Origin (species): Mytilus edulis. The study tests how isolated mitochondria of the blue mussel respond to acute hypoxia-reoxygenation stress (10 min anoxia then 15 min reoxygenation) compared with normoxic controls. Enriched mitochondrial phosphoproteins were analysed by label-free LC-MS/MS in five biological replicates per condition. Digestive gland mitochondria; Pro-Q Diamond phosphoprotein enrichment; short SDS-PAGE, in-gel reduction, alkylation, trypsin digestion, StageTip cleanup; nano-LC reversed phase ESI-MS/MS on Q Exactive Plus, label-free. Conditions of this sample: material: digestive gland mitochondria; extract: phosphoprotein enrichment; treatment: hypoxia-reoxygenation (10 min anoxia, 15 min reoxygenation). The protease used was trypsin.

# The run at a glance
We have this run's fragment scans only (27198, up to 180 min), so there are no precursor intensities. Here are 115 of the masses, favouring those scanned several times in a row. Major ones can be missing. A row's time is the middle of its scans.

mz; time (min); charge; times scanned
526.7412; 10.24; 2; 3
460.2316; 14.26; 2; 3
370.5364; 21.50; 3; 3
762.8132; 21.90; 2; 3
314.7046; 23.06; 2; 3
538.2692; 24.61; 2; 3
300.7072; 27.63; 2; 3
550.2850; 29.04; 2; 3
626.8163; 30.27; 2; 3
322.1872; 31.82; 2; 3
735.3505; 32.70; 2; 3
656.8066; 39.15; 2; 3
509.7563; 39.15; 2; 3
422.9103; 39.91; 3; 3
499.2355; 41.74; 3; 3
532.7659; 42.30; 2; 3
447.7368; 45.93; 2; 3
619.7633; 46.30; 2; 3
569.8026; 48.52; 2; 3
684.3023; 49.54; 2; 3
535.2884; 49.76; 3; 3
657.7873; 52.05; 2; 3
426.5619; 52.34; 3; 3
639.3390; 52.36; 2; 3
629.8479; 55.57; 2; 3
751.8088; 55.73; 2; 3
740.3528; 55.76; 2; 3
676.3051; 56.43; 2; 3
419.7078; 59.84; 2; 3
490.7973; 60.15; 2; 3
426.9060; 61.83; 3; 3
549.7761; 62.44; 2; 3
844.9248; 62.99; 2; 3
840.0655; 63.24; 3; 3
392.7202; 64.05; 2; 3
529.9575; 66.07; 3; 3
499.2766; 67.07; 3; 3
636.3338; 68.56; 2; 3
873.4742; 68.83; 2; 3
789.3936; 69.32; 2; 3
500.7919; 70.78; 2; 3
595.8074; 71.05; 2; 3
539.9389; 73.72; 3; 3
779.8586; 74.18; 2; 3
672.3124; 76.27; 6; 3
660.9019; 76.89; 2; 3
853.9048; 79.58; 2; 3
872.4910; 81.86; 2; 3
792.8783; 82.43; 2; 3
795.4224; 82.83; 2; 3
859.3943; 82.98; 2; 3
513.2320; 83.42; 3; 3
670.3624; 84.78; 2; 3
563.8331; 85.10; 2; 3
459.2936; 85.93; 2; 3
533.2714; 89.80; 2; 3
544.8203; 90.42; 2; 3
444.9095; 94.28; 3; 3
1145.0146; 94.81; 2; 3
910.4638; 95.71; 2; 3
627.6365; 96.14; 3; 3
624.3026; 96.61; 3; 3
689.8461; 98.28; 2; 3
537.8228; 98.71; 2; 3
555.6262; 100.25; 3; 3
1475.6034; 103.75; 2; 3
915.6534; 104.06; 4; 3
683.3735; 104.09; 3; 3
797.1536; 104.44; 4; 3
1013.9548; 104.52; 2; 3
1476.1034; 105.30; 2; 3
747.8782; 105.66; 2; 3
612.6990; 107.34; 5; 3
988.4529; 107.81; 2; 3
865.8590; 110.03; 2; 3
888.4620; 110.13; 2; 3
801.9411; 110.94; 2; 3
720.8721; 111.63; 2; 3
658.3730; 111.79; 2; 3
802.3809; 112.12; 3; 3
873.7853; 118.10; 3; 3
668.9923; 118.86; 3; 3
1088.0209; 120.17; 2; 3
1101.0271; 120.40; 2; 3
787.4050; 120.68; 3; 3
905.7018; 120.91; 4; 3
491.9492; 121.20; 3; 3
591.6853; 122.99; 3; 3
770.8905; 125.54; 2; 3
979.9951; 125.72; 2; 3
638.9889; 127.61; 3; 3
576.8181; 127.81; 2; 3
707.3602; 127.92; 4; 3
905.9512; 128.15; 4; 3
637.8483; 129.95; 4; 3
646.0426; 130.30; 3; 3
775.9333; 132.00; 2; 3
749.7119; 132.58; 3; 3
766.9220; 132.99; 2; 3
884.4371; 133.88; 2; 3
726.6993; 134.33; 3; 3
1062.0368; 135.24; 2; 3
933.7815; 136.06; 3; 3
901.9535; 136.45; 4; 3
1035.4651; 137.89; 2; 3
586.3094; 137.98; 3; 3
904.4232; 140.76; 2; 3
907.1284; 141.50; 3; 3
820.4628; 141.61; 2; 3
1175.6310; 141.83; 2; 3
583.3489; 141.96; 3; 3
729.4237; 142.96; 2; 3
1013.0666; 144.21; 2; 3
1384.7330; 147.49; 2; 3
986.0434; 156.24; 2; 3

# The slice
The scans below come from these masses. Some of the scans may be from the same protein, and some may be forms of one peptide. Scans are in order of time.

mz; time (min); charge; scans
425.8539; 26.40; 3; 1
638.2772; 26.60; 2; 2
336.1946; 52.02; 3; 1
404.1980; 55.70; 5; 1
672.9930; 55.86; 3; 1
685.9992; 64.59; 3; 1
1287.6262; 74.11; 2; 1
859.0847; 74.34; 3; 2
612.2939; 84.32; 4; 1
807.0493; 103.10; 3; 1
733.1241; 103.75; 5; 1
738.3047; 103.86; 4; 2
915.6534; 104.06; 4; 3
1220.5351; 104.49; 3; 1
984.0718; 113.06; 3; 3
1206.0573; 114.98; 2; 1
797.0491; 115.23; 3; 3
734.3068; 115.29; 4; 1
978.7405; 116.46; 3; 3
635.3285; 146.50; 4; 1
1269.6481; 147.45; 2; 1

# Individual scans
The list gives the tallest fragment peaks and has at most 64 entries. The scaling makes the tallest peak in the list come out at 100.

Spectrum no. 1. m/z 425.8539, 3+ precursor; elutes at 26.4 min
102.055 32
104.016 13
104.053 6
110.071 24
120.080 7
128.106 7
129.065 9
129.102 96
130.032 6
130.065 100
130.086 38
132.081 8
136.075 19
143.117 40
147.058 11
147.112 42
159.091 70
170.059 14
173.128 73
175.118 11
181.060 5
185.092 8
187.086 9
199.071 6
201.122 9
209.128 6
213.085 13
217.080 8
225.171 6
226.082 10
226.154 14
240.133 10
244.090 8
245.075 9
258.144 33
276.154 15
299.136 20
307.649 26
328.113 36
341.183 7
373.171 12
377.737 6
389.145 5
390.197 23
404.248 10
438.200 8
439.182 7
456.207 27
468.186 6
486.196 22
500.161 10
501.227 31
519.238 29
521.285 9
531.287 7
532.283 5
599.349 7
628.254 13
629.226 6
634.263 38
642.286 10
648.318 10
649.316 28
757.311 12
Annotated peaks: 147.11 y1 | 276.15 y2 | 390.20 y3 | 519.24 y4 | 634.26 y5 | 468.19 y7++ | 226.15 b2 | 341.18 b3 | 456.21 b4 | 642.29 b5 | 757.31 b6 | 129.10 y1-H2O | 130.09 y1-NH3 | 258.14 y2-H2O | 373.17 y3-NH3 | 187.09 y3-NH3++ | 501.23 y4-H2O | 209.13 b2-NH3 | 438.20 b4-H2O | 439.18 b4-NH3 | 328.11 internal PDD | 102.06 immonium E | 159.09 immonium W
Likeliest peptide: KPDDWDENEK (prob. 99%)

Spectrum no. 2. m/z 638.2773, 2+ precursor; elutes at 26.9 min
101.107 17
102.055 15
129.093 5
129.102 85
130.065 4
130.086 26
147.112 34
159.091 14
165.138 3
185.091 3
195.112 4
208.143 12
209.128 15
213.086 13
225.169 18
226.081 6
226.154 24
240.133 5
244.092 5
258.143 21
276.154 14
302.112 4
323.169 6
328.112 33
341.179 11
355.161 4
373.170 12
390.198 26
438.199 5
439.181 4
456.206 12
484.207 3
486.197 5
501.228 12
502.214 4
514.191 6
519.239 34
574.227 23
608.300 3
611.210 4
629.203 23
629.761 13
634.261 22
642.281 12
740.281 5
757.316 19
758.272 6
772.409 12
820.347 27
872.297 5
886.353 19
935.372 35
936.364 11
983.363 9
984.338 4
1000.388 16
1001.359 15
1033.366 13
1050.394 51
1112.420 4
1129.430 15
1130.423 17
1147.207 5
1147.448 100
The same neutral mass as scan 1, in a different charge state and at about the same time. Recurring here: that scan's b4, b5, b6, y1, y2, y3, y4 and y5.
Annotated peaks: 147.11 y1 | 276.15 y2 | 390.20 y3 | 519.24 y4 | 634.26 y5 | 820.35 y6 | 935.37 y7 | 1050.39 y8 | 1147.45 y9 | 574.23 y9++ | 226.15 b2 | 341.18 b3 | 456.21 b4 | 642.28 b5 | 757.32 b6 | 886.35 b7 | 1000.39 b8 | 1129.43 b9 | 129.10 y1-H2O | 130.09 y1-NH3 | 258.14 y2-H2O | 373.17 y3-NH3 | 501.23 y4-H2O | 502.21 y4-NH3 | 1033.37 y8-NH3 | 1130.42 y9-NH3 | 208.14 b2-H2O | 209.13 b2-NH3 | 323.17 b3-H2O | 438.20 b4-H2O | 439.18 b4-NH3 | 740.28 b6-NH3 | 983.36 b8-NH3 | 1112.42 b9-NH3 | 101.11 a1 | 629.76 p-NH3++ | 185.09 internal PD-CO | 213.09 internal PD | 226.08 internal EN-H2O | 244.09 internal EN | 302.11 internal DW | 328.11 internal PDD | 514.19 internal PDDW | 102.06 immonium E | 159.09 immonium W
Likeliest peptide: KPDDWDENEK (prob. 99%)

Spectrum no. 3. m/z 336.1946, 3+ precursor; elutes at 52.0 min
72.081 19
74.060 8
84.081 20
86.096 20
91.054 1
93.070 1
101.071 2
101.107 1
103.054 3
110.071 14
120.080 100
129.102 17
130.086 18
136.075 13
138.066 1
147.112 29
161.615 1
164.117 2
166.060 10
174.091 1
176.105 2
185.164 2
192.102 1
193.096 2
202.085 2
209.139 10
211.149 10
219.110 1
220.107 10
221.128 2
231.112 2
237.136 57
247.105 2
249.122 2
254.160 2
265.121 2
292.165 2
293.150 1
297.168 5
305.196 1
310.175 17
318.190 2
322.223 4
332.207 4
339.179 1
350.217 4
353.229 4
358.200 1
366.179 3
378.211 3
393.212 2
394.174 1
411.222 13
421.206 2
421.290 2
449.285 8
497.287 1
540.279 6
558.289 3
Annotated peaks: 147.11 y1 | 74.06 y1++ | 310.18 y2 | 411.22 y3 | 558.29 y4 | 237.14 b2 | 449.29 b4 | 129.10 y1-H2O | 130.09 y1-NH3 | 292.17 y2-H2O | 293.15 y2-NH3 | 393.21 y3-H2O | 540.28 y4-H2O | 318.19 b3-H2O | 209.14 a2 | 421.29 a4 | 221.13 internal FT-CO | 231.11 internal FT-H2O | 249.12 internal FT | 350.22 internal HVI | 497.29 internal HVIF | 72.08 immonium V | 84.08 immonium K-NH3 | 86.10 immonium L/I | 101.11 immonium K | 110.07 immonium H | 120.08 immonium F | 136.08 immonium Y
Likeliest peptide: VHVIFTYK (prob. 99%)

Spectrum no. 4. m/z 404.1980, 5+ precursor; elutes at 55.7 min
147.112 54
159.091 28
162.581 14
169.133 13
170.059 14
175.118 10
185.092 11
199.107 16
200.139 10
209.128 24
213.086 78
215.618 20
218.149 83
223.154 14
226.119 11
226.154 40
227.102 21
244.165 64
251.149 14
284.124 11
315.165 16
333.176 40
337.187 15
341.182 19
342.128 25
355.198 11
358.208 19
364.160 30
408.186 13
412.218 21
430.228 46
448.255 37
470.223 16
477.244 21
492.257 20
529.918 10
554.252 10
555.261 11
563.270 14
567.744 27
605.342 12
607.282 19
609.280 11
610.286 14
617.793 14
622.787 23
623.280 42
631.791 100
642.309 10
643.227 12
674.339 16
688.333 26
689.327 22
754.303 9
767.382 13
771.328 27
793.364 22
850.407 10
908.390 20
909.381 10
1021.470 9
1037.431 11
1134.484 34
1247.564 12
Annotated peaks: 147.11 y1 | 218.15 y2 | 333.18 y3 | 430.23 y4 | 215.62 y4++ | 642.31 y6 | 226.15 b2 | 355.20 b3 | 470.22 b4 | 771.33 b6 | 631.79 b10++ | 688.33 b11++ | 529.92 b13+++ | 200.14 y2-H2O | 315.17 y3-H2O | 412.22 y4-H2O | 209.13 b2-NH3 | 337.19 b3-H2O | 227.10 b4-NH3++ | 754.30 b6-NH3 | 554.25 b9-H2O++ | 622.79 b10-H2O++ | 623.28 b10-NH3++ | 185.09 internal PD-CO | 213.09 internal PD | 223.15 internal HI-CO | 251.15 internal HI | 284.12 internal PDA | 341.18 internal DKP | 342.13 internal PED | 364.16 internal PEH | 477.24 internal PEHI | 492.26 internal KPEH | 689.33 internal PEHIPD | 159.09 immonium W
Likeliest peptide: KPEDWDKPEHIPDPDAK (prob. 99%)

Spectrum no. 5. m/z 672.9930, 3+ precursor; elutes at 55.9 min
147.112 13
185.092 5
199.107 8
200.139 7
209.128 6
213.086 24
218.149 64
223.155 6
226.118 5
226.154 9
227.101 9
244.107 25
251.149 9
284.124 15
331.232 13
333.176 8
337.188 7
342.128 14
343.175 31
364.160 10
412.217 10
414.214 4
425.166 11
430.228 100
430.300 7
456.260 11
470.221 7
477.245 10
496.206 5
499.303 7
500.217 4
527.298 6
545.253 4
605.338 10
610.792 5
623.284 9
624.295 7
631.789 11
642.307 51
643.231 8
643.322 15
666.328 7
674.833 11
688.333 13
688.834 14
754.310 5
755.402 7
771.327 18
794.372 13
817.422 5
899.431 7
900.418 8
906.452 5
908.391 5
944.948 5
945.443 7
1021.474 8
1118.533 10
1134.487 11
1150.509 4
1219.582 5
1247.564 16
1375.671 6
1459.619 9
The same neutral mass as scan 4, in a different charge state and at about the same time. Recurring here: scan 4's b6, b10++, b11++, y1, y2, y3, y4 and y6.
Annotated peaks: 147.11 y1 | 218.15 y2 | 333.18 y3 | 430.23 y4 | 545.25 y5 | 642.31 y6 | 755.40 y7 | 1118.53 y10 | 944.95 y16++ | 226.15 b2 | 470.22 b4 | 771.33 b6 | 899.43 b7 | 631.79 b10++ | 1375.67 b11 | 688.33 b11++ | 794.37 b13++ | 900.42 b15++ | 200.14 y2-H2O | 412.22 y4-H2O | 624.30 y6-H2O | 209.13 b2-NH3 | 337.19 b3-H2O | 227.10 b4-NH3++ | 754.31 b6-NH3 | 623.28 b10-NH3++ | 185.09 internal PD-CO | 213.09 internal PD | 223.16 internal HI-CO | 251.15 internal HI | 284.12 internal PDA | 342.13 internal PED | 364.16 internal PEH | 425.17 internal PDPD | 477.25 internal PEHI | 643.23 internal PEDWD | 688.83 b11++ isotope | 945.44 y16++ isotope
Likeliest peptide: KPEDWDKPEHIPDPDAK (prob. 99%)

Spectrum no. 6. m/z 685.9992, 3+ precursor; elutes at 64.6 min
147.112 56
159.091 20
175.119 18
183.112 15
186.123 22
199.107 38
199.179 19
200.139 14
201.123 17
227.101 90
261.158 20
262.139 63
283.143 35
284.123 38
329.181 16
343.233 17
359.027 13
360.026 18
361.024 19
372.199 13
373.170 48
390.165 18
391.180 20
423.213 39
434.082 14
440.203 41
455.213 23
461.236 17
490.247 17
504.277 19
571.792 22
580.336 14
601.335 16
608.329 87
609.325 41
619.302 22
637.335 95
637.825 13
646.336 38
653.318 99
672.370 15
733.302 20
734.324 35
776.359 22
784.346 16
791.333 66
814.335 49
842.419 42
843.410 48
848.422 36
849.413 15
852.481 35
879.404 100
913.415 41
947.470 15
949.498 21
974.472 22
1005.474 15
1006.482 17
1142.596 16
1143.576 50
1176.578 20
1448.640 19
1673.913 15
Annotated peaks: 147.11 y1 | 262.14 y2 | 391.18 y3 | 490.25 y4 | 653.32 y5 | 879.40 y7 | 440.20 y7++ | 186.12 b2 | 372.20 b3 | 608.33 b5 | 1176.58 b10 | 373.17 y3-H2O | 784.35 y13-NH3++ | 580.34 a5 | 390.17 internal PEY | 423.21 internal WVH | 455.21 internal PEID | 733.30 internal PEYVED | 159.09 immonium W
Likeliest peptide: GKWVHPEIDNPEYVEDK as its M+1 isotope (prob. 98%)

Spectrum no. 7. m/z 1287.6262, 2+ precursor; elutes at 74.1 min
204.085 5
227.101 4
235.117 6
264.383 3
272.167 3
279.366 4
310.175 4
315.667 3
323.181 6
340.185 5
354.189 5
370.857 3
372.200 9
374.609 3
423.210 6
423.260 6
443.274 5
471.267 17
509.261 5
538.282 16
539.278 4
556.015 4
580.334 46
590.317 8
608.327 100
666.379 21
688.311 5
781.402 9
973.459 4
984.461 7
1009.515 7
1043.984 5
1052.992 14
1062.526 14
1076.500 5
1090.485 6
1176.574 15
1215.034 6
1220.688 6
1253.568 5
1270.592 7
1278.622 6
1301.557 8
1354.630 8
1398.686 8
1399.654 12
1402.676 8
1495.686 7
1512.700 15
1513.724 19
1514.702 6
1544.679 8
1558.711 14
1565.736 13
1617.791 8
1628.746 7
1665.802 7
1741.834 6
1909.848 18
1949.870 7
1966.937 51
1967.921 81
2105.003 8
Annotated peaks: 310.18 y2 | 423.26 y3 | 538.28 y4 | 666.38 y5 | 781.40 y6 | 1009.52 y8 | 1398.69 y11 | 1512.70 y12 | 1966.94 y16 | 372.20 b3 | 471.27 b4 | 608.33 b5 | 1062.53 b9 | 1176.57 b10 | 1402.68 b12 | 1565.74 b13 | 1076.50 b18++ | 1495.69 y12-NH3 | 1949.87 y16-NH3 | 1043.98 y17-NH3++ | 354.19 b3-H2O | 590.32 b5-H2O | 443.27 a4 | 580.33 a5 | 1278.62 p-H2O++ | 227.10 internal PE | 235.12 internal HP | 340.19 internal PEI | 423.21 internal WVH
Likeliest peptide: GKWVHPEIDNPEYVEDKDLYK (prob. 99%)

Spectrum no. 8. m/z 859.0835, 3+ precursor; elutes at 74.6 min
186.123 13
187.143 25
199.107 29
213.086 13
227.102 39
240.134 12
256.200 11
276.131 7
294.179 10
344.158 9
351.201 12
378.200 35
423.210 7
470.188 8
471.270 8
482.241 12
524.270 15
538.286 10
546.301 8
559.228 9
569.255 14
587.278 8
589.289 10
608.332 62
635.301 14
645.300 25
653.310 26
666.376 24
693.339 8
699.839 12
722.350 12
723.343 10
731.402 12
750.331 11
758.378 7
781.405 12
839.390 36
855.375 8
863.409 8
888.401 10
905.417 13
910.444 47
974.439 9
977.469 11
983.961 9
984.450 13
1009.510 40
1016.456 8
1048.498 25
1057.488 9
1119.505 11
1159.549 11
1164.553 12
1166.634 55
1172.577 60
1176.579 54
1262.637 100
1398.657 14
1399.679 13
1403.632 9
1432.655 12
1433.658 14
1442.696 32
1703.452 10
Annotated peaks: 538.29 y4 | 666.38 y5 | 781.41 y6 | 910.44 y7 | 1009.51 y8 | 1172.58 y9 | 1398.66 y11 | 699.84 y11++ | 983.96 y16++ | 186.12 b2 | 471.27 b4 | 608.33 b5 | 1176.58 b10 | 1159.55 b10-NH3 | 423.21 internal WVH | 569.26 internal PEIDN
Likeliest peptide: GKWVHPEIDNPEYVEDKDLYK as its M+1 isotope (prob. 50%); GKWVHPEIDN(+0.98)PEYVEDKDLYK (prob. 35%); none of these (prob. 15%)
A deamidated peptide is hard to tell from a heavier isotope of the unmodified one.

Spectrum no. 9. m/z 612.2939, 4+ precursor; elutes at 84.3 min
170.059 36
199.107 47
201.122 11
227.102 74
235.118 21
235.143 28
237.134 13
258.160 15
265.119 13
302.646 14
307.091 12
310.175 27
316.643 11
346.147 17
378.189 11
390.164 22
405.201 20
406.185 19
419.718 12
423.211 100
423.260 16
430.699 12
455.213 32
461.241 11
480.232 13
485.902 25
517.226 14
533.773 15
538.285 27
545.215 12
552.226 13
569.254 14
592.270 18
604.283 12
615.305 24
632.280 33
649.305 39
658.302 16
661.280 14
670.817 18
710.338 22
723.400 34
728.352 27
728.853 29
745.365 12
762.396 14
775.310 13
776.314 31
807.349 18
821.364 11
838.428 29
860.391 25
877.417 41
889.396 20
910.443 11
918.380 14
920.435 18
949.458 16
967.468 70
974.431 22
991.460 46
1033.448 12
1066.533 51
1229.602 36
Relative to scan 7, this peptide measures about 128.09 Da lighter. Recurring here: scan 7's y2, y3 and y4.
Annotated peaks: 310.18 y2 | 423.26 y3 | 538.29 y4 | 723.40 y5 | 838.43 y6 | 419.72 y6++ | 967.47 y7 | 1066.53 y8 | 533.77 y8++ | 1229.60 y9 | 615.31 y9++ | 728.35 y11++ | 485.90 y11+++ | 423.21 b3 | 649.31 b5 | 762.40 b6 | 877.42 b7 | 991.46 b8 | 949.46 y7-H2O | 670.82 y10-H2O++ | 405.20 b3-H2O | 974.43 b8-NH3 | 258.16 a2 | 199.11 internal PE-CO | 227.10 internal PE | 235.12 internal HP | 237.13 internal VH | 390.16 internal PEY | 455.21 internal PEID | 545.22 internal EDK(+57.02)D | 569.25 internal PEIDN | 728.85 y11++ isotope
Likeliest peptide: WVHPEIDNPEYVEDK(+57.02)DLYK (prob. 75%); none of these (prob. 25%)

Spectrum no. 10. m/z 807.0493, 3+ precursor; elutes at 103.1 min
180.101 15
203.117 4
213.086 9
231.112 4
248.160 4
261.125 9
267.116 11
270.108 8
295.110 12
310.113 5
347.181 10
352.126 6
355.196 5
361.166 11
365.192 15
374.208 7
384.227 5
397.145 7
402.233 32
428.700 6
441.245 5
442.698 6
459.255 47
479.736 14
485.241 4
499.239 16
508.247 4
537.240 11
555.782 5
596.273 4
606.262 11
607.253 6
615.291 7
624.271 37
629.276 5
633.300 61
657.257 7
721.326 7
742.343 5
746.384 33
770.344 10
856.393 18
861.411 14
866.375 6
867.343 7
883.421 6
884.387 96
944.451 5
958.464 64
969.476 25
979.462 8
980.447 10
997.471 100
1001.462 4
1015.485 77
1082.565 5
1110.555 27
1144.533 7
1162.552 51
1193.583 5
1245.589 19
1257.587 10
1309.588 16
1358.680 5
Annotated peaks: 248.16 y2 | 402.23 y4 | 459.26 y5 | 633.30 y6 | 746.38 y7 | 861.41 y8 | 958.46 y9 | 479.74 y9++ | 1015.49 y10 | 508.25 y10++ | 1162.55 y11 | 1309.59 y12 | 365.19 b3 | 537.24 b5 | 624.27 b6 | 721.33 b7 | 361.17 b7++ | 884.39 b8 | 442.70 b8++ | 997.47 b9 | 499.24 b9++ | 1110.56 b10 | 555.78 b10++ | 1257.59 b11 | 384.23 y4-H2O | 441.25 y5-H2O | 615.29 y6-H2O | 1144.53 y11-H2O | 1245.59 y12-CH4SO | 1358.68 y13-CH4SO | 347.18 b3-H2O | 606.26 b6-H2O | 866.38 b8-H2O | 979.46 b9-H2O | 980.45 b9-NH3 | 596.27 a6 | 856.39 a8 | 969.48 a9 | 1082.57 a10 | 213.09 internal PD | 261.13 internal IM(+15.99) | 267.12 internal M(+15.99)F-CO | 270.11 internal GPD | 295.11 internal M(+15.99)F | 310.11 internal HGD | 374.21 internal PYL | 397.15 internal HGDS
Likeliest peptide: NLHGDSPYLIM(+15.99)FGPDIC(+71.04)GPGTK (prob. 90%)

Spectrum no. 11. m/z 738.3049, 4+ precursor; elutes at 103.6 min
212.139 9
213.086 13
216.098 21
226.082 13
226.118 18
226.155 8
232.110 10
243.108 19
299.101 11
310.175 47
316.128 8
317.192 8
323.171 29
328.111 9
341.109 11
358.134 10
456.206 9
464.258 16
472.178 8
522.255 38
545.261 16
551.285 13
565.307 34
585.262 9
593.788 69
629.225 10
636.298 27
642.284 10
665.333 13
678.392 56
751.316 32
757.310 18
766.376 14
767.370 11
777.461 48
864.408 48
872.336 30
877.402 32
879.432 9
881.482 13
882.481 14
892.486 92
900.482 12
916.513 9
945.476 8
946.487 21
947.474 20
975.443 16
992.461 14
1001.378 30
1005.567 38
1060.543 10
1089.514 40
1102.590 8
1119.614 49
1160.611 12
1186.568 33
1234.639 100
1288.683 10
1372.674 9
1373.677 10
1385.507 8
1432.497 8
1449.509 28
Annotated peaks: 310.18 y2 | 522.26 y4 | 636.30 y5 | 751.32 y6 | 864.41 y7 | 992.46 y8 | 1089.51 y9 | 545.26 y9++ | 1186.57 y10 | 593.79 y10++ | 226.16 b2 | 456.21 b4 | 642.28 b5 | 757.31 b6 | 872.34 b7 | 1001.38 b8 | 1449.51 b12 | 975.44 y8-NH3 | 323.17 b3-H2O | 1385.51 b12-CH4SO | 328.11 internal PDD
Likeliest peptide: KPDDWDDEM(+15.99)DGEWEPPQIDNPDYK (prob. 99%)

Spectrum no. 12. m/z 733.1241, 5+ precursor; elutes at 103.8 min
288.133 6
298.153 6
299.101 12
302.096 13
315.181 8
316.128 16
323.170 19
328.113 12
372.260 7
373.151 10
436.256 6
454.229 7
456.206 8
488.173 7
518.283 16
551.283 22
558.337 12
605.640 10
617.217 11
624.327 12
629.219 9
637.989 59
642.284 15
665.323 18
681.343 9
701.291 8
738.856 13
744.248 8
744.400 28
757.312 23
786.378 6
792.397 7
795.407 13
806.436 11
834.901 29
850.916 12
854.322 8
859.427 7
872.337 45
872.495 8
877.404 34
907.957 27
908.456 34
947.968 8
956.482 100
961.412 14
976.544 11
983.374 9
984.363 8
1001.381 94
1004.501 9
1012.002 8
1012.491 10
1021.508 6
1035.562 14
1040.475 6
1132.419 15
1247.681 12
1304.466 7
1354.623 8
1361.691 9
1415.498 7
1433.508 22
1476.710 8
Annotated peaks: 372.26 y3 | 558.34 y4 | 744.40 y6 | 872.50 y7 | 1035.56 y8 | 518.28 y8++ | 624.33 y10++ | 1361.69 y11 | 681.34 y11++ | 1476.71 y12 | 738.86 y12++ | 795.41 y13++ | 859.43 y14++ | 907.96 y15++ | 605.64 y15+++ | 956.48 y16++ | 637.99 y16+++ | 456.21 b4 | 642.28 b5 | 757.31 b6 | 872.34 b7 | 1001.38 b8 | 1132.42 b9 | 1304.47 b11 | 1433.51 b12 | 850.92 y14-NH3++ | 947.97 y16-NH3++ | 1012.00 y17-H2O++ | 1012.49 y17-NH3++ | 323.17 b3-H2O | 854.32 b7-H2O | 983.37 b8-H2O | 984.36 b8-NH3 | 1415.50 b12-H2O | 288.13 internal EW-CO | 302.10 internal DGE | 315.18 internal WK | 316.13 internal EW | 328.11 internal PDD | 373.15 internal GEW | 436.26 internal PPQI | 454.23 internal PQID | 488.17 internal DGEW | 551.28 internal PPQID | 629.22 internal PDDWD | 665.32 internal PPQIDN | 744.25 internal PDDWDD | 908.46 y15++ isotope
Likeliest peptide: KPDDWDDEMDGEWEPPQIDNPDYKGEWKPK as its M+2 isotope (prob. 99%)

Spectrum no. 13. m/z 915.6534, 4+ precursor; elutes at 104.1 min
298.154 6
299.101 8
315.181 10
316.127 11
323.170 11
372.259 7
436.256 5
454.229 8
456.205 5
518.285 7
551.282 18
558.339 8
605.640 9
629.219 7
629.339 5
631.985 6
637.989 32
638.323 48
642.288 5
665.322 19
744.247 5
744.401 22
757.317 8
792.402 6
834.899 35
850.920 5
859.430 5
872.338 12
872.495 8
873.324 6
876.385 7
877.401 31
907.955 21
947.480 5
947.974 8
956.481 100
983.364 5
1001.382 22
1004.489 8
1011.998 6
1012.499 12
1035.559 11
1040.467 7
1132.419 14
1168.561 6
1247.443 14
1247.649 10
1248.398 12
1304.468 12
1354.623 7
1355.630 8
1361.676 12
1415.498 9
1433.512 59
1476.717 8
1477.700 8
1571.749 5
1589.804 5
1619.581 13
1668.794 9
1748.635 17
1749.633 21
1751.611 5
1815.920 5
Relative to scan 11, this peptide measures about 709.39 Da heavier. Recurring here: that scan's b4, b5, b6, b7 and b8.
Annotated peaks: 372.26 y3 | 558.34 y4 | 744.40 y6 | 872.50 y7 | 1035.56 y8 | 518.29 y8++ | 1247.65 y10 | 1361.68 y11 | 1476.72 y12 | 1589.80 y13 | 859.43 y14++ | 907.96 y15++ | 605.64 y15+++ | 956.48 y16++ | 637.99 y16+++ | 456.21 b4 | 642.29 b5 | 757.32 b6 | 872.34 b7 | 1001.38 b8 | 1132.42 b9 | 1247.44 b10 | 1304.47 b11 | 1433.51 b12 | 1619.58 b13 | 1748.64 b14 | 850.92 y14-NH3++ | 947.48 y16-H2O++ | 947.97 y16-NH3++ | 1012.00 y17-H2O++ | 1012.50 y17-NH3++ | 323.17 b3-H2O | 983.36 b8-H2O | 1415.50 b12-H2O | 315.18 internal WK | 316.13 internal EW | 436.26 internal PPQI | 454.23 internal PQID | 551.28 internal PPQID | 629.22 internal PDDWD | 665.32 internal PPQIDN | 744.25 internal PDDWDD | 638.32 y16+++ isotope | 1749.63 b14 isotope
Likeliest peptide: KPDDWDDEMDGEWEPPQIDNPDYKGEWKPK (prob. 99%)

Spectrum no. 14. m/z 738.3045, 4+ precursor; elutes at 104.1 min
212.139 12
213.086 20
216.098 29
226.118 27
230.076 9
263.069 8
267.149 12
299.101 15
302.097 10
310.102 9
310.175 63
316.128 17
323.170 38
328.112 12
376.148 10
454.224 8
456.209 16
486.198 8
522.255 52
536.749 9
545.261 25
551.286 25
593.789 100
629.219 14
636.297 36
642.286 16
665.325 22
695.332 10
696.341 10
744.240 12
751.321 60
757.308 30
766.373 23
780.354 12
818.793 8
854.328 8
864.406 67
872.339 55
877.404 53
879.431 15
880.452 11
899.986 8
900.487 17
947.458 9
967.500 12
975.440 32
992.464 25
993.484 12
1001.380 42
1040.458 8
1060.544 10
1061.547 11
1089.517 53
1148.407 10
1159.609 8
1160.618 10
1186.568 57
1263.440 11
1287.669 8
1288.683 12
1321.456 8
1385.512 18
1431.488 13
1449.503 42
The same precursor as scan 11. Recurring here: scan 11's y5, y6, y7, y8, y9, y9++, y10 and y10++.
Annotated peaks: 310.18 y2 | 522.26 y4 | 636.30 y5 | 751.32 y6 | 864.41 y7 | 992.46 y8 | 1089.52 y9 | 545.26 y9++ | 1186.57 y10 | 593.79 y10++ | 456.21 b4 | 642.29 b5 | 757.31 b6 | 872.34 b7 | 1001.38 b8 | 1148.41 b9 | 1263.44 b10 | 1449.50 b12 | 975.44 y8-NH3 | 536.75 y9-NH3++ | 323.17 b3-H2O | 854.33 b7-H2O | 1385.51 b12-CH4SO | 1431.49 b12-H2O | 213.09 internal PD | 226.12 internal PQ | 230.08 internal DN | 263.07 internal M(+15.99)D | 302.10 internal DGE | 316.13 internal EW | 328.11 internal PDD | 376.15 internal PDY | 454.22 internal PQID | 629.22 internal PDDWD | 665.33 internal PPQIDN | 744.24 internal PDDWDD
Likeliest peptide: KPDDWDDEM(+15.99)DGEWEPPQIDNPDYK (prob. 99%)

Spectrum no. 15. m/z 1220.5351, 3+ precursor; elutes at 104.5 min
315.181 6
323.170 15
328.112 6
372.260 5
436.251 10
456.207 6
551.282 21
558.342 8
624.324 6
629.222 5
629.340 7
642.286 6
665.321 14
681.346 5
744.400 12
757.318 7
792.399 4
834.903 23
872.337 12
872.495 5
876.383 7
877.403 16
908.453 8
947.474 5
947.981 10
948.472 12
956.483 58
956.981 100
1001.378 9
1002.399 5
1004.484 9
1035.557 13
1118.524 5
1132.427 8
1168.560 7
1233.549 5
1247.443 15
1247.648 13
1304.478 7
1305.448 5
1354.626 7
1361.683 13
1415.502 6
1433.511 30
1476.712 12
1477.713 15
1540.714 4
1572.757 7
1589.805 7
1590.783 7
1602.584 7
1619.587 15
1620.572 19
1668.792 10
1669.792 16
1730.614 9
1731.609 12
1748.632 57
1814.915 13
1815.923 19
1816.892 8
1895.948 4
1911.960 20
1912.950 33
Same neutral mass as scan 13, at another charge and at about the same time. Shared peaks include scan 13's y6, y7, y8, y10, y11, y12, y13 and y16++.
Annotated peaks: 372.26 y3 | 558.34 y4 | 744.40 y6 | 872.50 y7 | 1035.56 y8 | 1247.65 y10 | 624.32 y10++ | 1361.68 y11 | 681.35 y11++ | 1476.71 y12 | 1589.81 y13 | 1814.92 y15 | 1911.96 y16 | 956.48 y16++ | 456.21 b4 | 642.29 b5 | 757.32 b6 | 872.34 b7 | 1001.38 b8 | 1132.43 b9 | 1247.44 b10 | 1304.48 b11 | 1433.51 b12 | 1619.59 b13 | 1748.63 b14 | 1572.76 y13-NH3 | 947.47 y16-H2O++ | 947.98 y16-NH3++ | 323.17 b3-H2O | 1415.50 b12-H2O | 1602.58 b13-NH3 | 1730.61 b14-H2O | 1731.61 b14-NH3 | 315.18 internal WK | 328.11 internal PDD | 551.28 internal PPQID | 629.22 internal PDDWD | 665.32 internal PPQIDN | 956.98 y16++ isotope | 1477.71 y12 isotope | 1815.92 y15 isotope | 1912.95 y16 isotope
Likeliest peptide: KPDDWDDEMDGEWEPPQIDNPDYKGEWKPK (prob. 99%)

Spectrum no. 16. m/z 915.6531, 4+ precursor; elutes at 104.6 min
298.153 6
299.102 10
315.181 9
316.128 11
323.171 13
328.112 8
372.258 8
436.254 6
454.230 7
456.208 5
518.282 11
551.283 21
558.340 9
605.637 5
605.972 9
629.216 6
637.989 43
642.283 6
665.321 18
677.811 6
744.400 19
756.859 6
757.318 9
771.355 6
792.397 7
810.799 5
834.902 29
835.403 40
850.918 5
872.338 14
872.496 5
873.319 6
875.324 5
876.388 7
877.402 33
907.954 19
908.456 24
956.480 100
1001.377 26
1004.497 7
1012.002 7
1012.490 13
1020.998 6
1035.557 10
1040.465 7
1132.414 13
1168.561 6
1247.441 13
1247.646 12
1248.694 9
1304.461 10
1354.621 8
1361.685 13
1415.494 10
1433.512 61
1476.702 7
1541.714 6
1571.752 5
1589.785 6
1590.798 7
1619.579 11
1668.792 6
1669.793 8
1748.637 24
Same neutral mass as scan 15, at another charge and at about the same time. Shared peaks include scan 15's y6, y7, y8, y10, y11, y12, y13 and y16++.
Annotated peaks: 372.26 y3 | 558.34 y4 | 744.40 y6 | 872.50 y7 | 1035.56 y8 | 518.28 y8++ | 1247.65 y10 | 1361.69 y11 | 1476.70 y12 | 1589.79 y13 | 907.95 y15++ | 605.64 y15+++ | 956.48 y16++ | 637.99 y16+++ | 1021.00 y17++ | 456.21 b4 | 642.28 b5 | 757.32 b6 | 872.34 b7 | 1001.38 b8 | 1132.41 b9 | 1247.44 b10 | 1304.46 b11 | 1433.51 b12 | 1619.58 b13 | 1748.64 b14 | 850.92 y14-NH3++ | 1012.00 y17-H2O++ | 1012.49 y17-NH3++ | 323.17 b3-H2O | 1415.49 b12-H2O | 315.18 internal WK | 316.13 internal EW | 328.11 internal PDD | 436.25 internal PPQI | 454.23 internal PQID | 551.28 internal PPQID | 629.22 internal PDDWD | 665.32 internal PPQIDN | 605.97 y15+++ isotope | 908.46 y15++ isotope | 1590.80 y13 isotope
Likeliest peptide: KPDDWDDEMDGEWEPPQIDNPDYKGEWKPK (prob. 99%)

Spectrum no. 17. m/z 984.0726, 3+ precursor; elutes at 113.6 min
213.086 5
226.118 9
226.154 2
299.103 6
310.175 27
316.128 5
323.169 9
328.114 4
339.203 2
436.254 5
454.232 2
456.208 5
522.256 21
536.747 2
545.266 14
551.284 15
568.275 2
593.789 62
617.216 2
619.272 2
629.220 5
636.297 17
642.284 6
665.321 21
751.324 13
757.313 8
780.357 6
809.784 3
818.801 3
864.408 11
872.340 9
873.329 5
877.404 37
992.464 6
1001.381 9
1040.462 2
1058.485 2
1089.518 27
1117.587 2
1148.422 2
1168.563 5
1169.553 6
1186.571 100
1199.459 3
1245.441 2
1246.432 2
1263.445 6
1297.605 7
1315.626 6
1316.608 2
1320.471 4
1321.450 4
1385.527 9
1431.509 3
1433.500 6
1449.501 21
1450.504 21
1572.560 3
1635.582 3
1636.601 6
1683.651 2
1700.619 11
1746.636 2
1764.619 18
Same neutral mass as scan 11, in a different charge state, but 10 min later. Recurring here: that scan's y5, y6, y7, y8, y9, y9++, y10 and y10++.
Annotated peaks: 310.18 y2 | 522.26 y4 | 636.30 y5 | 751.32 y6 | 864.41 y7 | 992.46 y8 | 1089.52 y9 | 545.27 y9++ | 1186.57 y10 | 593.79 y10++ | 226.15 b2 | 456.21 b4 | 642.28 b5 | 757.31 b6 | 872.34 b7 | 1001.38 b8 | 1148.42 b9 | 1263.45 b10 | 1320.47 b11 | 1449.50 b12 | 1635.58 b13 | 1764.62 b14 | 619.27 y5-NH3 | 536.75 y9-NH3++ | 1168.56 y10-H2O | 1169.55 y10-NH3 | 1297.61 y11-H2O | 323.17 b3-H2O | 1245.44 b10-H2O | 1431.51 b12-H2O | 809.78 b13-NH3++ | 213.09 internal PD | 226.12 internal PQ | 316.13 internal EW | 328.11 internal PDD | 339.20 internal PQI | 436.25 internal PPQI | 454.23 internal PQID | 551.28 internal PPQID | 568.28 internal PQIDN | 629.22 internal PDDWD | 665.32 internal PPQIDN | 1450.50 b12 isotope
Likeliest peptide: KPDDWDDEM(+15.99)DGEWEPPQIDNPDYK (prob. 99%)

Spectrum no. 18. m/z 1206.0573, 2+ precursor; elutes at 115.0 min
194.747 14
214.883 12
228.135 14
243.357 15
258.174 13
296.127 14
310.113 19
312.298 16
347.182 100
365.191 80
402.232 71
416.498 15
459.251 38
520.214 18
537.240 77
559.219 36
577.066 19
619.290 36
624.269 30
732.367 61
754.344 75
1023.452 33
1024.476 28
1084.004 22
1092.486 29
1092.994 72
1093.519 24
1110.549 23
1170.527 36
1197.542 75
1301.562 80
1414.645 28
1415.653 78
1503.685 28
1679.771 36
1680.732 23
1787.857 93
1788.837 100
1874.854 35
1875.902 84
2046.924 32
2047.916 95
Compared with scan 10, this peptide measures about 8.03 Da lighter. Shared peaks include scan 10's b3, b5, b6, b10, y4 and y5. Moved by the same mass: that scan's y12 to 1301.56.
Annotated peaks: 402.23 y4 | 459.25 y5 | 619.29 y6 | 732.37 y7 | 1023.45 y10 | 1170.53 y11 | 1301.56 y12 | 1414.65 y13 | 1787.86 y16 | 1874.85 y17 | 2046.92 y19 | 1092.49 y20++ | 228.14 b2 | 365.19 b3 | 537.24 b5 | 624.27 b6 | 1110.55 b10 | 1679.77 b15 | 1084.00 y20-NH3++ | 347.18 b3-H2O | 520.21 b5-NH3 | 1093.52 b10-NH3 | 1197.54 p-NH3++ | 310.11 internal HGD | 1092.99 y20++ isotope
Likeliest peptide: NLHGDSPYLIMFGPDIC(+57.02)GPGTK + a sodium ion in place of a proton (+21.982 Da) (site open) (prob. 90%)

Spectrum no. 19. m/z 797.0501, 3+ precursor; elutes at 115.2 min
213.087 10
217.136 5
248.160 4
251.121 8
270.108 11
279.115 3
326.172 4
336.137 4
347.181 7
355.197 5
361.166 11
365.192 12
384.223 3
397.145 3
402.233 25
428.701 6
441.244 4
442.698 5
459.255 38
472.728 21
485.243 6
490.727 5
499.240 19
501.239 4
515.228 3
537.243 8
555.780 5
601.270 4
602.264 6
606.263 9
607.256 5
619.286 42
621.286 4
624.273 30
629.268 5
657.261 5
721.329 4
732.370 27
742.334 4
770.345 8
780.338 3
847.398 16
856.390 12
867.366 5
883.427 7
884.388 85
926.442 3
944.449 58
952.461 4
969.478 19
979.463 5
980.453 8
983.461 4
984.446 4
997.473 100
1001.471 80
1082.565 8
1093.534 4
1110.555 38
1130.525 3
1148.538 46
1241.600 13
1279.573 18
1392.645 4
Relative to scan 18, the neutral mass is about 21.97 Da lighter. The peaks in common include that scan's b3, b5, b6, b10, y4, y5, y6 and y7. Moved by the same mass: that scan's y10 to 1001.47, y11 to 1148.54, y12 to 1279.57.
Annotated peaks: 248.16 y2 | 402.23 y4 | 459.26 y5 | 619.29 y6 | 732.37 y7 | 847.40 y8 | 944.45 y9 | 472.73 y9++ | 1001.47 y10 | 501.24 y10++ | 1148.54 y11 | 1279.57 y12 | 883.43 y16++ | 365.19 b3 | 537.24 b5 | 624.27 b6 | 721.33 b7 | 361.17 b7++ | 884.39 b8 | 442.70 b8++ | 997.47 b9 | 499.24 b9++ | 1110.56 b10 | 555.78 b10++ | 1241.60 b11 | 384.22 y4-H2O | 441.24 y5-H2O | 601.27 y6-H2O | 602.26 y6-NH3 | 926.44 y9-H2O | 983.46 y10-H2O | 1130.53 y11-H2O | 347.18 b3-H2O | 606.26 b6-H2O | 867.37 b8-NH3 | 979.46 b9-H2O | 980.45 b9-NH3 | 490.73 b9-NH3++ | 1093.53 b10-NH3 | 856.39 a8 | 969.48 a9 | 1082.57 a10 | 213.09 internal PD | 251.12 internal MF-CO | 270.11 internal GPD | 279.12 internal MF | 326.17 internal PDI | 336.14 internal MFG | 397.15 internal HGDS
Likeliest peptide: NLHGDSPYLIMFGPDIC(+57.02)GPGTK (prob. 99%)

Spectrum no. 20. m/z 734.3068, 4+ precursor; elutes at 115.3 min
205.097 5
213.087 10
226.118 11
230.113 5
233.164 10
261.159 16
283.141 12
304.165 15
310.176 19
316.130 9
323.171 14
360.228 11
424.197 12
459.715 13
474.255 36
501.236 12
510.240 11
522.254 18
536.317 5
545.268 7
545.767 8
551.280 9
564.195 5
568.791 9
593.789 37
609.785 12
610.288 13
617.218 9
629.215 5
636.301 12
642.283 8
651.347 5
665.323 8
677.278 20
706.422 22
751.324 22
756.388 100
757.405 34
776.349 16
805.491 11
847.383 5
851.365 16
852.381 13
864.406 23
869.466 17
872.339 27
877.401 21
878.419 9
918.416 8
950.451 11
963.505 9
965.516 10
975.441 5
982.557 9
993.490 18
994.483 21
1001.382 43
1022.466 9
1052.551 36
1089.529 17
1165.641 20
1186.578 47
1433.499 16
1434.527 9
Against scan 14, this peptide measures about 15.99 Da lighter. Recurring here: scan 14's y4, y5, y6, y7, y9, y9++, y10 and y10++. Shifted by that mass: scan 14's b12 to 1433.50.
Annotated peaks: 310.18 y2 | 522.25 y4 | 636.30 y5 | 751.32 y6 | 864.41 y7 | 1089.53 y9 | 545.27 y9++ | 1186.58 y10 | 593.79 y10++ | 642.28 b5 | 872.34 b7 | 1001.38 b8 | 1433.50 b12 | 847.38 y7-NH3 | 424.20 y7-NH3++ | 975.44 y8-NH3 | 323.17 b3-H2O | 551.28 internal PPQID | 629.22 internal PDDWD | 665.32 internal PPQIDN | 545.77 y9++ isotope
Likeliest peptide: KPDDWDDEMDGEWEPPQIDNPDYK (prob. 90%)

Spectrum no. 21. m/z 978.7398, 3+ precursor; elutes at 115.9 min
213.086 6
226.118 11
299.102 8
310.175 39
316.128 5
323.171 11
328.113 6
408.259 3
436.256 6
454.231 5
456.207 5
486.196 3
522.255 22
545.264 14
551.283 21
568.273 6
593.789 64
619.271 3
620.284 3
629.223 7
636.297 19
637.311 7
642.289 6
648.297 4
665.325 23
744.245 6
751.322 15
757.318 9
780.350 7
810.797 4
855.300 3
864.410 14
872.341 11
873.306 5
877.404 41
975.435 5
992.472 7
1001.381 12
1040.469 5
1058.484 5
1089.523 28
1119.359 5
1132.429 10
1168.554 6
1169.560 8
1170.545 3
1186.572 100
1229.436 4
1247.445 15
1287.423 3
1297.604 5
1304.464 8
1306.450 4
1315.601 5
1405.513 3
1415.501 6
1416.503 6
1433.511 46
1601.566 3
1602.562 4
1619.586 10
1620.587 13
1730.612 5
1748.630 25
Same neutral mass as scan 20, in a different charge state. Shared peaks include that scan's y4, y5, y6, y7, y9, y9++, y10 and y10++.
Annotated peaks: 310.18 y2 | 522.26 y4 | 636.30 y5 | 751.32 y6 | 864.41 y7 | 992.47 y8 | 1089.52 y9 | 545.26 y9++ | 1186.57 y10 | 593.79 y10++ | 1315.60 y11 | 456.21 b4 | 642.29 b5 | 757.32 b6 | 872.34 b7 | 1001.38 b8 | 1132.43 b9 | 1247.45 b10 | 1304.46 b11 | 1433.51 b12 | 1619.59 b13 | 1748.63 b14 | 619.27 y5-NH3 | 975.44 y8-NH3 | 1168.55 y10-H2O | 1169.56 y10-NH3 | 1297.60 y11-H2O | 323.17 b3-H2O | 855.30 b7-NH3 | 1229.44 b10-H2O | 1415.50 b12-H2O | 1416.50 b12-NH3 | 1601.57 b13-H2O | 1602.56 b13-NH3 | 1730.61 b14-H2O | 1405.51 a12 | 213.09 internal PD | 226.12 internal PQ | 316.13 internal EW | 328.11 internal PDD | 436.26 internal PPQI | 454.23 internal PQID | 551.28 internal PPQID | 568.27 internal PQIDN | 629.22 internal PDDWD | 665.33 internal PPQIDN | 744.25 internal PDDWDD | 1620.59 b13 isotope
Likeliest peptide: KPDDWDDEMDGEWEPPQIDNPDYK (prob. 99%)

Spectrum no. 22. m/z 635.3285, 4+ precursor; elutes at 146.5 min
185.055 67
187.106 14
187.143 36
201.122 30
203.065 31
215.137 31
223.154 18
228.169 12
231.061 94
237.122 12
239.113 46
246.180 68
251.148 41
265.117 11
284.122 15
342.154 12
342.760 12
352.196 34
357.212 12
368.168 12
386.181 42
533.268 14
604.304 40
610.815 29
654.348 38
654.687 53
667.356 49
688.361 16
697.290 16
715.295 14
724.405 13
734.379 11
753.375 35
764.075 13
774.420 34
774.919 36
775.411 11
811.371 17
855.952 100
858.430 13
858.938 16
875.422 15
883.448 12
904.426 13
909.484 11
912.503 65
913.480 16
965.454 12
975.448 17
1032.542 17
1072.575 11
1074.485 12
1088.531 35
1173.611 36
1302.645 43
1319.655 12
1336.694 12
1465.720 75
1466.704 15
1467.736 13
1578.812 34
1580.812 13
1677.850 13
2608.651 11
Annotated peaks: 246.18 y2 | 753.38 y6 | 965.45 y8 | 610.82 y10++ | 667.36 y11++ | 774.42 y13++ | 855.95 y14++ | 912.50 y15++ | 654.35 y16+++ | 231.06 b2 | 715.30 b6 | 228.17 y2-H2O | 357.21 y3-H2O | 697.29 b6-H2O | 1074.49 b9-H2O | 203.07 a2 | 352.20 internal THL | 368.17 internal FTH-H2O | 386.18 internal FTH | 654.69 y16+++ isotope | 774.92 y13++ isotope
Likeliest peptide: DDVFTHLYTLIVRPDNTYEVK (prob. 99%)

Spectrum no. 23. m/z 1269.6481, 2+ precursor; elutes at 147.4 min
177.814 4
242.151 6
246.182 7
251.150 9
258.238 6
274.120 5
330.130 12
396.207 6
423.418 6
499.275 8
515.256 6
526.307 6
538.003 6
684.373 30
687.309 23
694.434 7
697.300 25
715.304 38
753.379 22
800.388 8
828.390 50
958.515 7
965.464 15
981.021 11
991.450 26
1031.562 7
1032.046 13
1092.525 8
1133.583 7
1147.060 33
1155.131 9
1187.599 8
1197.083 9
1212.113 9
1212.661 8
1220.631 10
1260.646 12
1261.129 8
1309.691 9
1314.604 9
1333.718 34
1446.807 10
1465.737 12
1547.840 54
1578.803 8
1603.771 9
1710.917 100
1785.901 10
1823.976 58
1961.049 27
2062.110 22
The same neutral mass as scan 22, in a different charge state. The peaks in common include scan 22's b6, y2, y6 and y8.
Annotated peaks: 246.18 y2 | 753.38 y6 | 965.46 y8 | 1220.63 y10 | 1333.72 y11 | 1446.81 y12 | 1547.84 y13 | 1710.92 y14 | 1823.98 y15 | 1961.05 y16 | 981.02 y16++ | 2062.11 y17 | 1031.56 y17++ | 1212.11 y20++ | 330.13 b3 | 715.30 b6 | 828.39 b7 | 991.45 b8 | 1785.90 b15 | 1147.06 b19++ | 697.30 b6-H2O | 1187.60 b20-H2O++ | 687.31 a6 | 1260.65 p-H2O++ | 1261.13 p-NH3++ | 251.15 internal HL
Likeliest peptide: DDVFTHLYTLIVRPDNTYEVK (prob. 99%)

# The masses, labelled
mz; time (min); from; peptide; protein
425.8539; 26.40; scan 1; KPDDWDENEK; Calreticulin (A0A8S3R7D4)
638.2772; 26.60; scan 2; KPDDWDENEK; Calreticulin (A0A8S3R7D4)
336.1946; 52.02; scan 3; VHVIFTYK; Calreticulin (A0A8S3R7D4)
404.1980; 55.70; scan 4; KPEDWDKPEHIPDPDAK; Calreticulin (A0A8S3R7D4)
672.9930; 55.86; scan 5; KPEDWDKPEHIPDPDAK; Calreticulin (A0A8S3R7D4)
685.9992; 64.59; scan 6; GKWVHPEIDNPEYVEDK as its M+1 isotope; Calreticulin (A0A8S3R7D4)
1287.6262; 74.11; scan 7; GKWVHPEIDNPEYVEDKDLYK; Calreticulin (A0A8S3R7D4)
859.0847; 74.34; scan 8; GKWVHPEIDNPEYVEDKDLYK as its M+1 isotope (uncertain); Calreticulin (A0A8S3R7D4)
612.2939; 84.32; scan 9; WVHPEIDNPEYVEDK(+57.02)DLYK (uncertain); Calreticulin (A0A8S3R7D4), if the peptide is right
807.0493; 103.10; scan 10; NLHGDSPYLIM(+15.99)FGPDIC(+71.04)GPGTK; Calreticulin (A0A8S3R7D4)
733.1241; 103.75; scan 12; KPDDWDDEMDGEWEPPQIDNPDYKGEWKPK as its M+2 isotope; Calreticulin (A0A8S3R7D4)
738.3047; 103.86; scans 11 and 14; KPDDWDDEM(+15.99)DGEWEPPQIDNPDYK; Calreticulin (A0A8S3R7D4)
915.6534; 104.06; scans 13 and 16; KPDDWDDEMDGEWEPPQIDNPDYKGEWKPK; Calreticulin (A0A8S3R7D4)
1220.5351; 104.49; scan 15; KPDDWDDEMDGEWEPPQIDNPDYKGEWKPK; Calreticulin (A0A8S3R7D4)
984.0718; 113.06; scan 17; KPDDWDDEM(+15.99)DGEWEPPQIDNPDYK; Calreticulin (A0A8S3R7D4)
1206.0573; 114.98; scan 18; NLHGDSPYLIMFGPDIC(+57.02)GPGTK plus a sodium ion in place of a proton (+21.982 Da), site not determined; Calreticulin (A0A8S3R7D4)
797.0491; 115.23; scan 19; NLHGDSPYLIMFGPDIC(+57.02)GPGTK; Calreticulin (A0A8S3R7D4)
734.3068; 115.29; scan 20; KPDDWDDEMDGEWEPPQIDNPDYK; Calreticulin (A0A8S3R7D4)
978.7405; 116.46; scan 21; KPDDWDDEMDGEWEPPQIDNPDYK; Calreticulin (A0A8S3R7D4)
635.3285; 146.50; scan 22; DDVFTHLYTLIVRPDNTYEVK; Calreticulin (A0A8S3R7D4)
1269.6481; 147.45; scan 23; DDVFTHLYTLIVRPDNTYEVK; Calreticulin (A0A8S3R7D4)

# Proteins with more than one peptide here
- Scans 1, 2, 3, 4, 5, 6, 7, 8, 10, 11, 12, 13, 14, 15, 16, 17, 18, 19, 20, 21, 22 and 23: 9 peptides of Calreticulin (MEDL_18512, A0A8S3R7D4). These scans cover residues 121-142, 144-151, 165-185, 215-224, 232-278 and 287-307 of its 412 residues. Scan 9 may belong here too.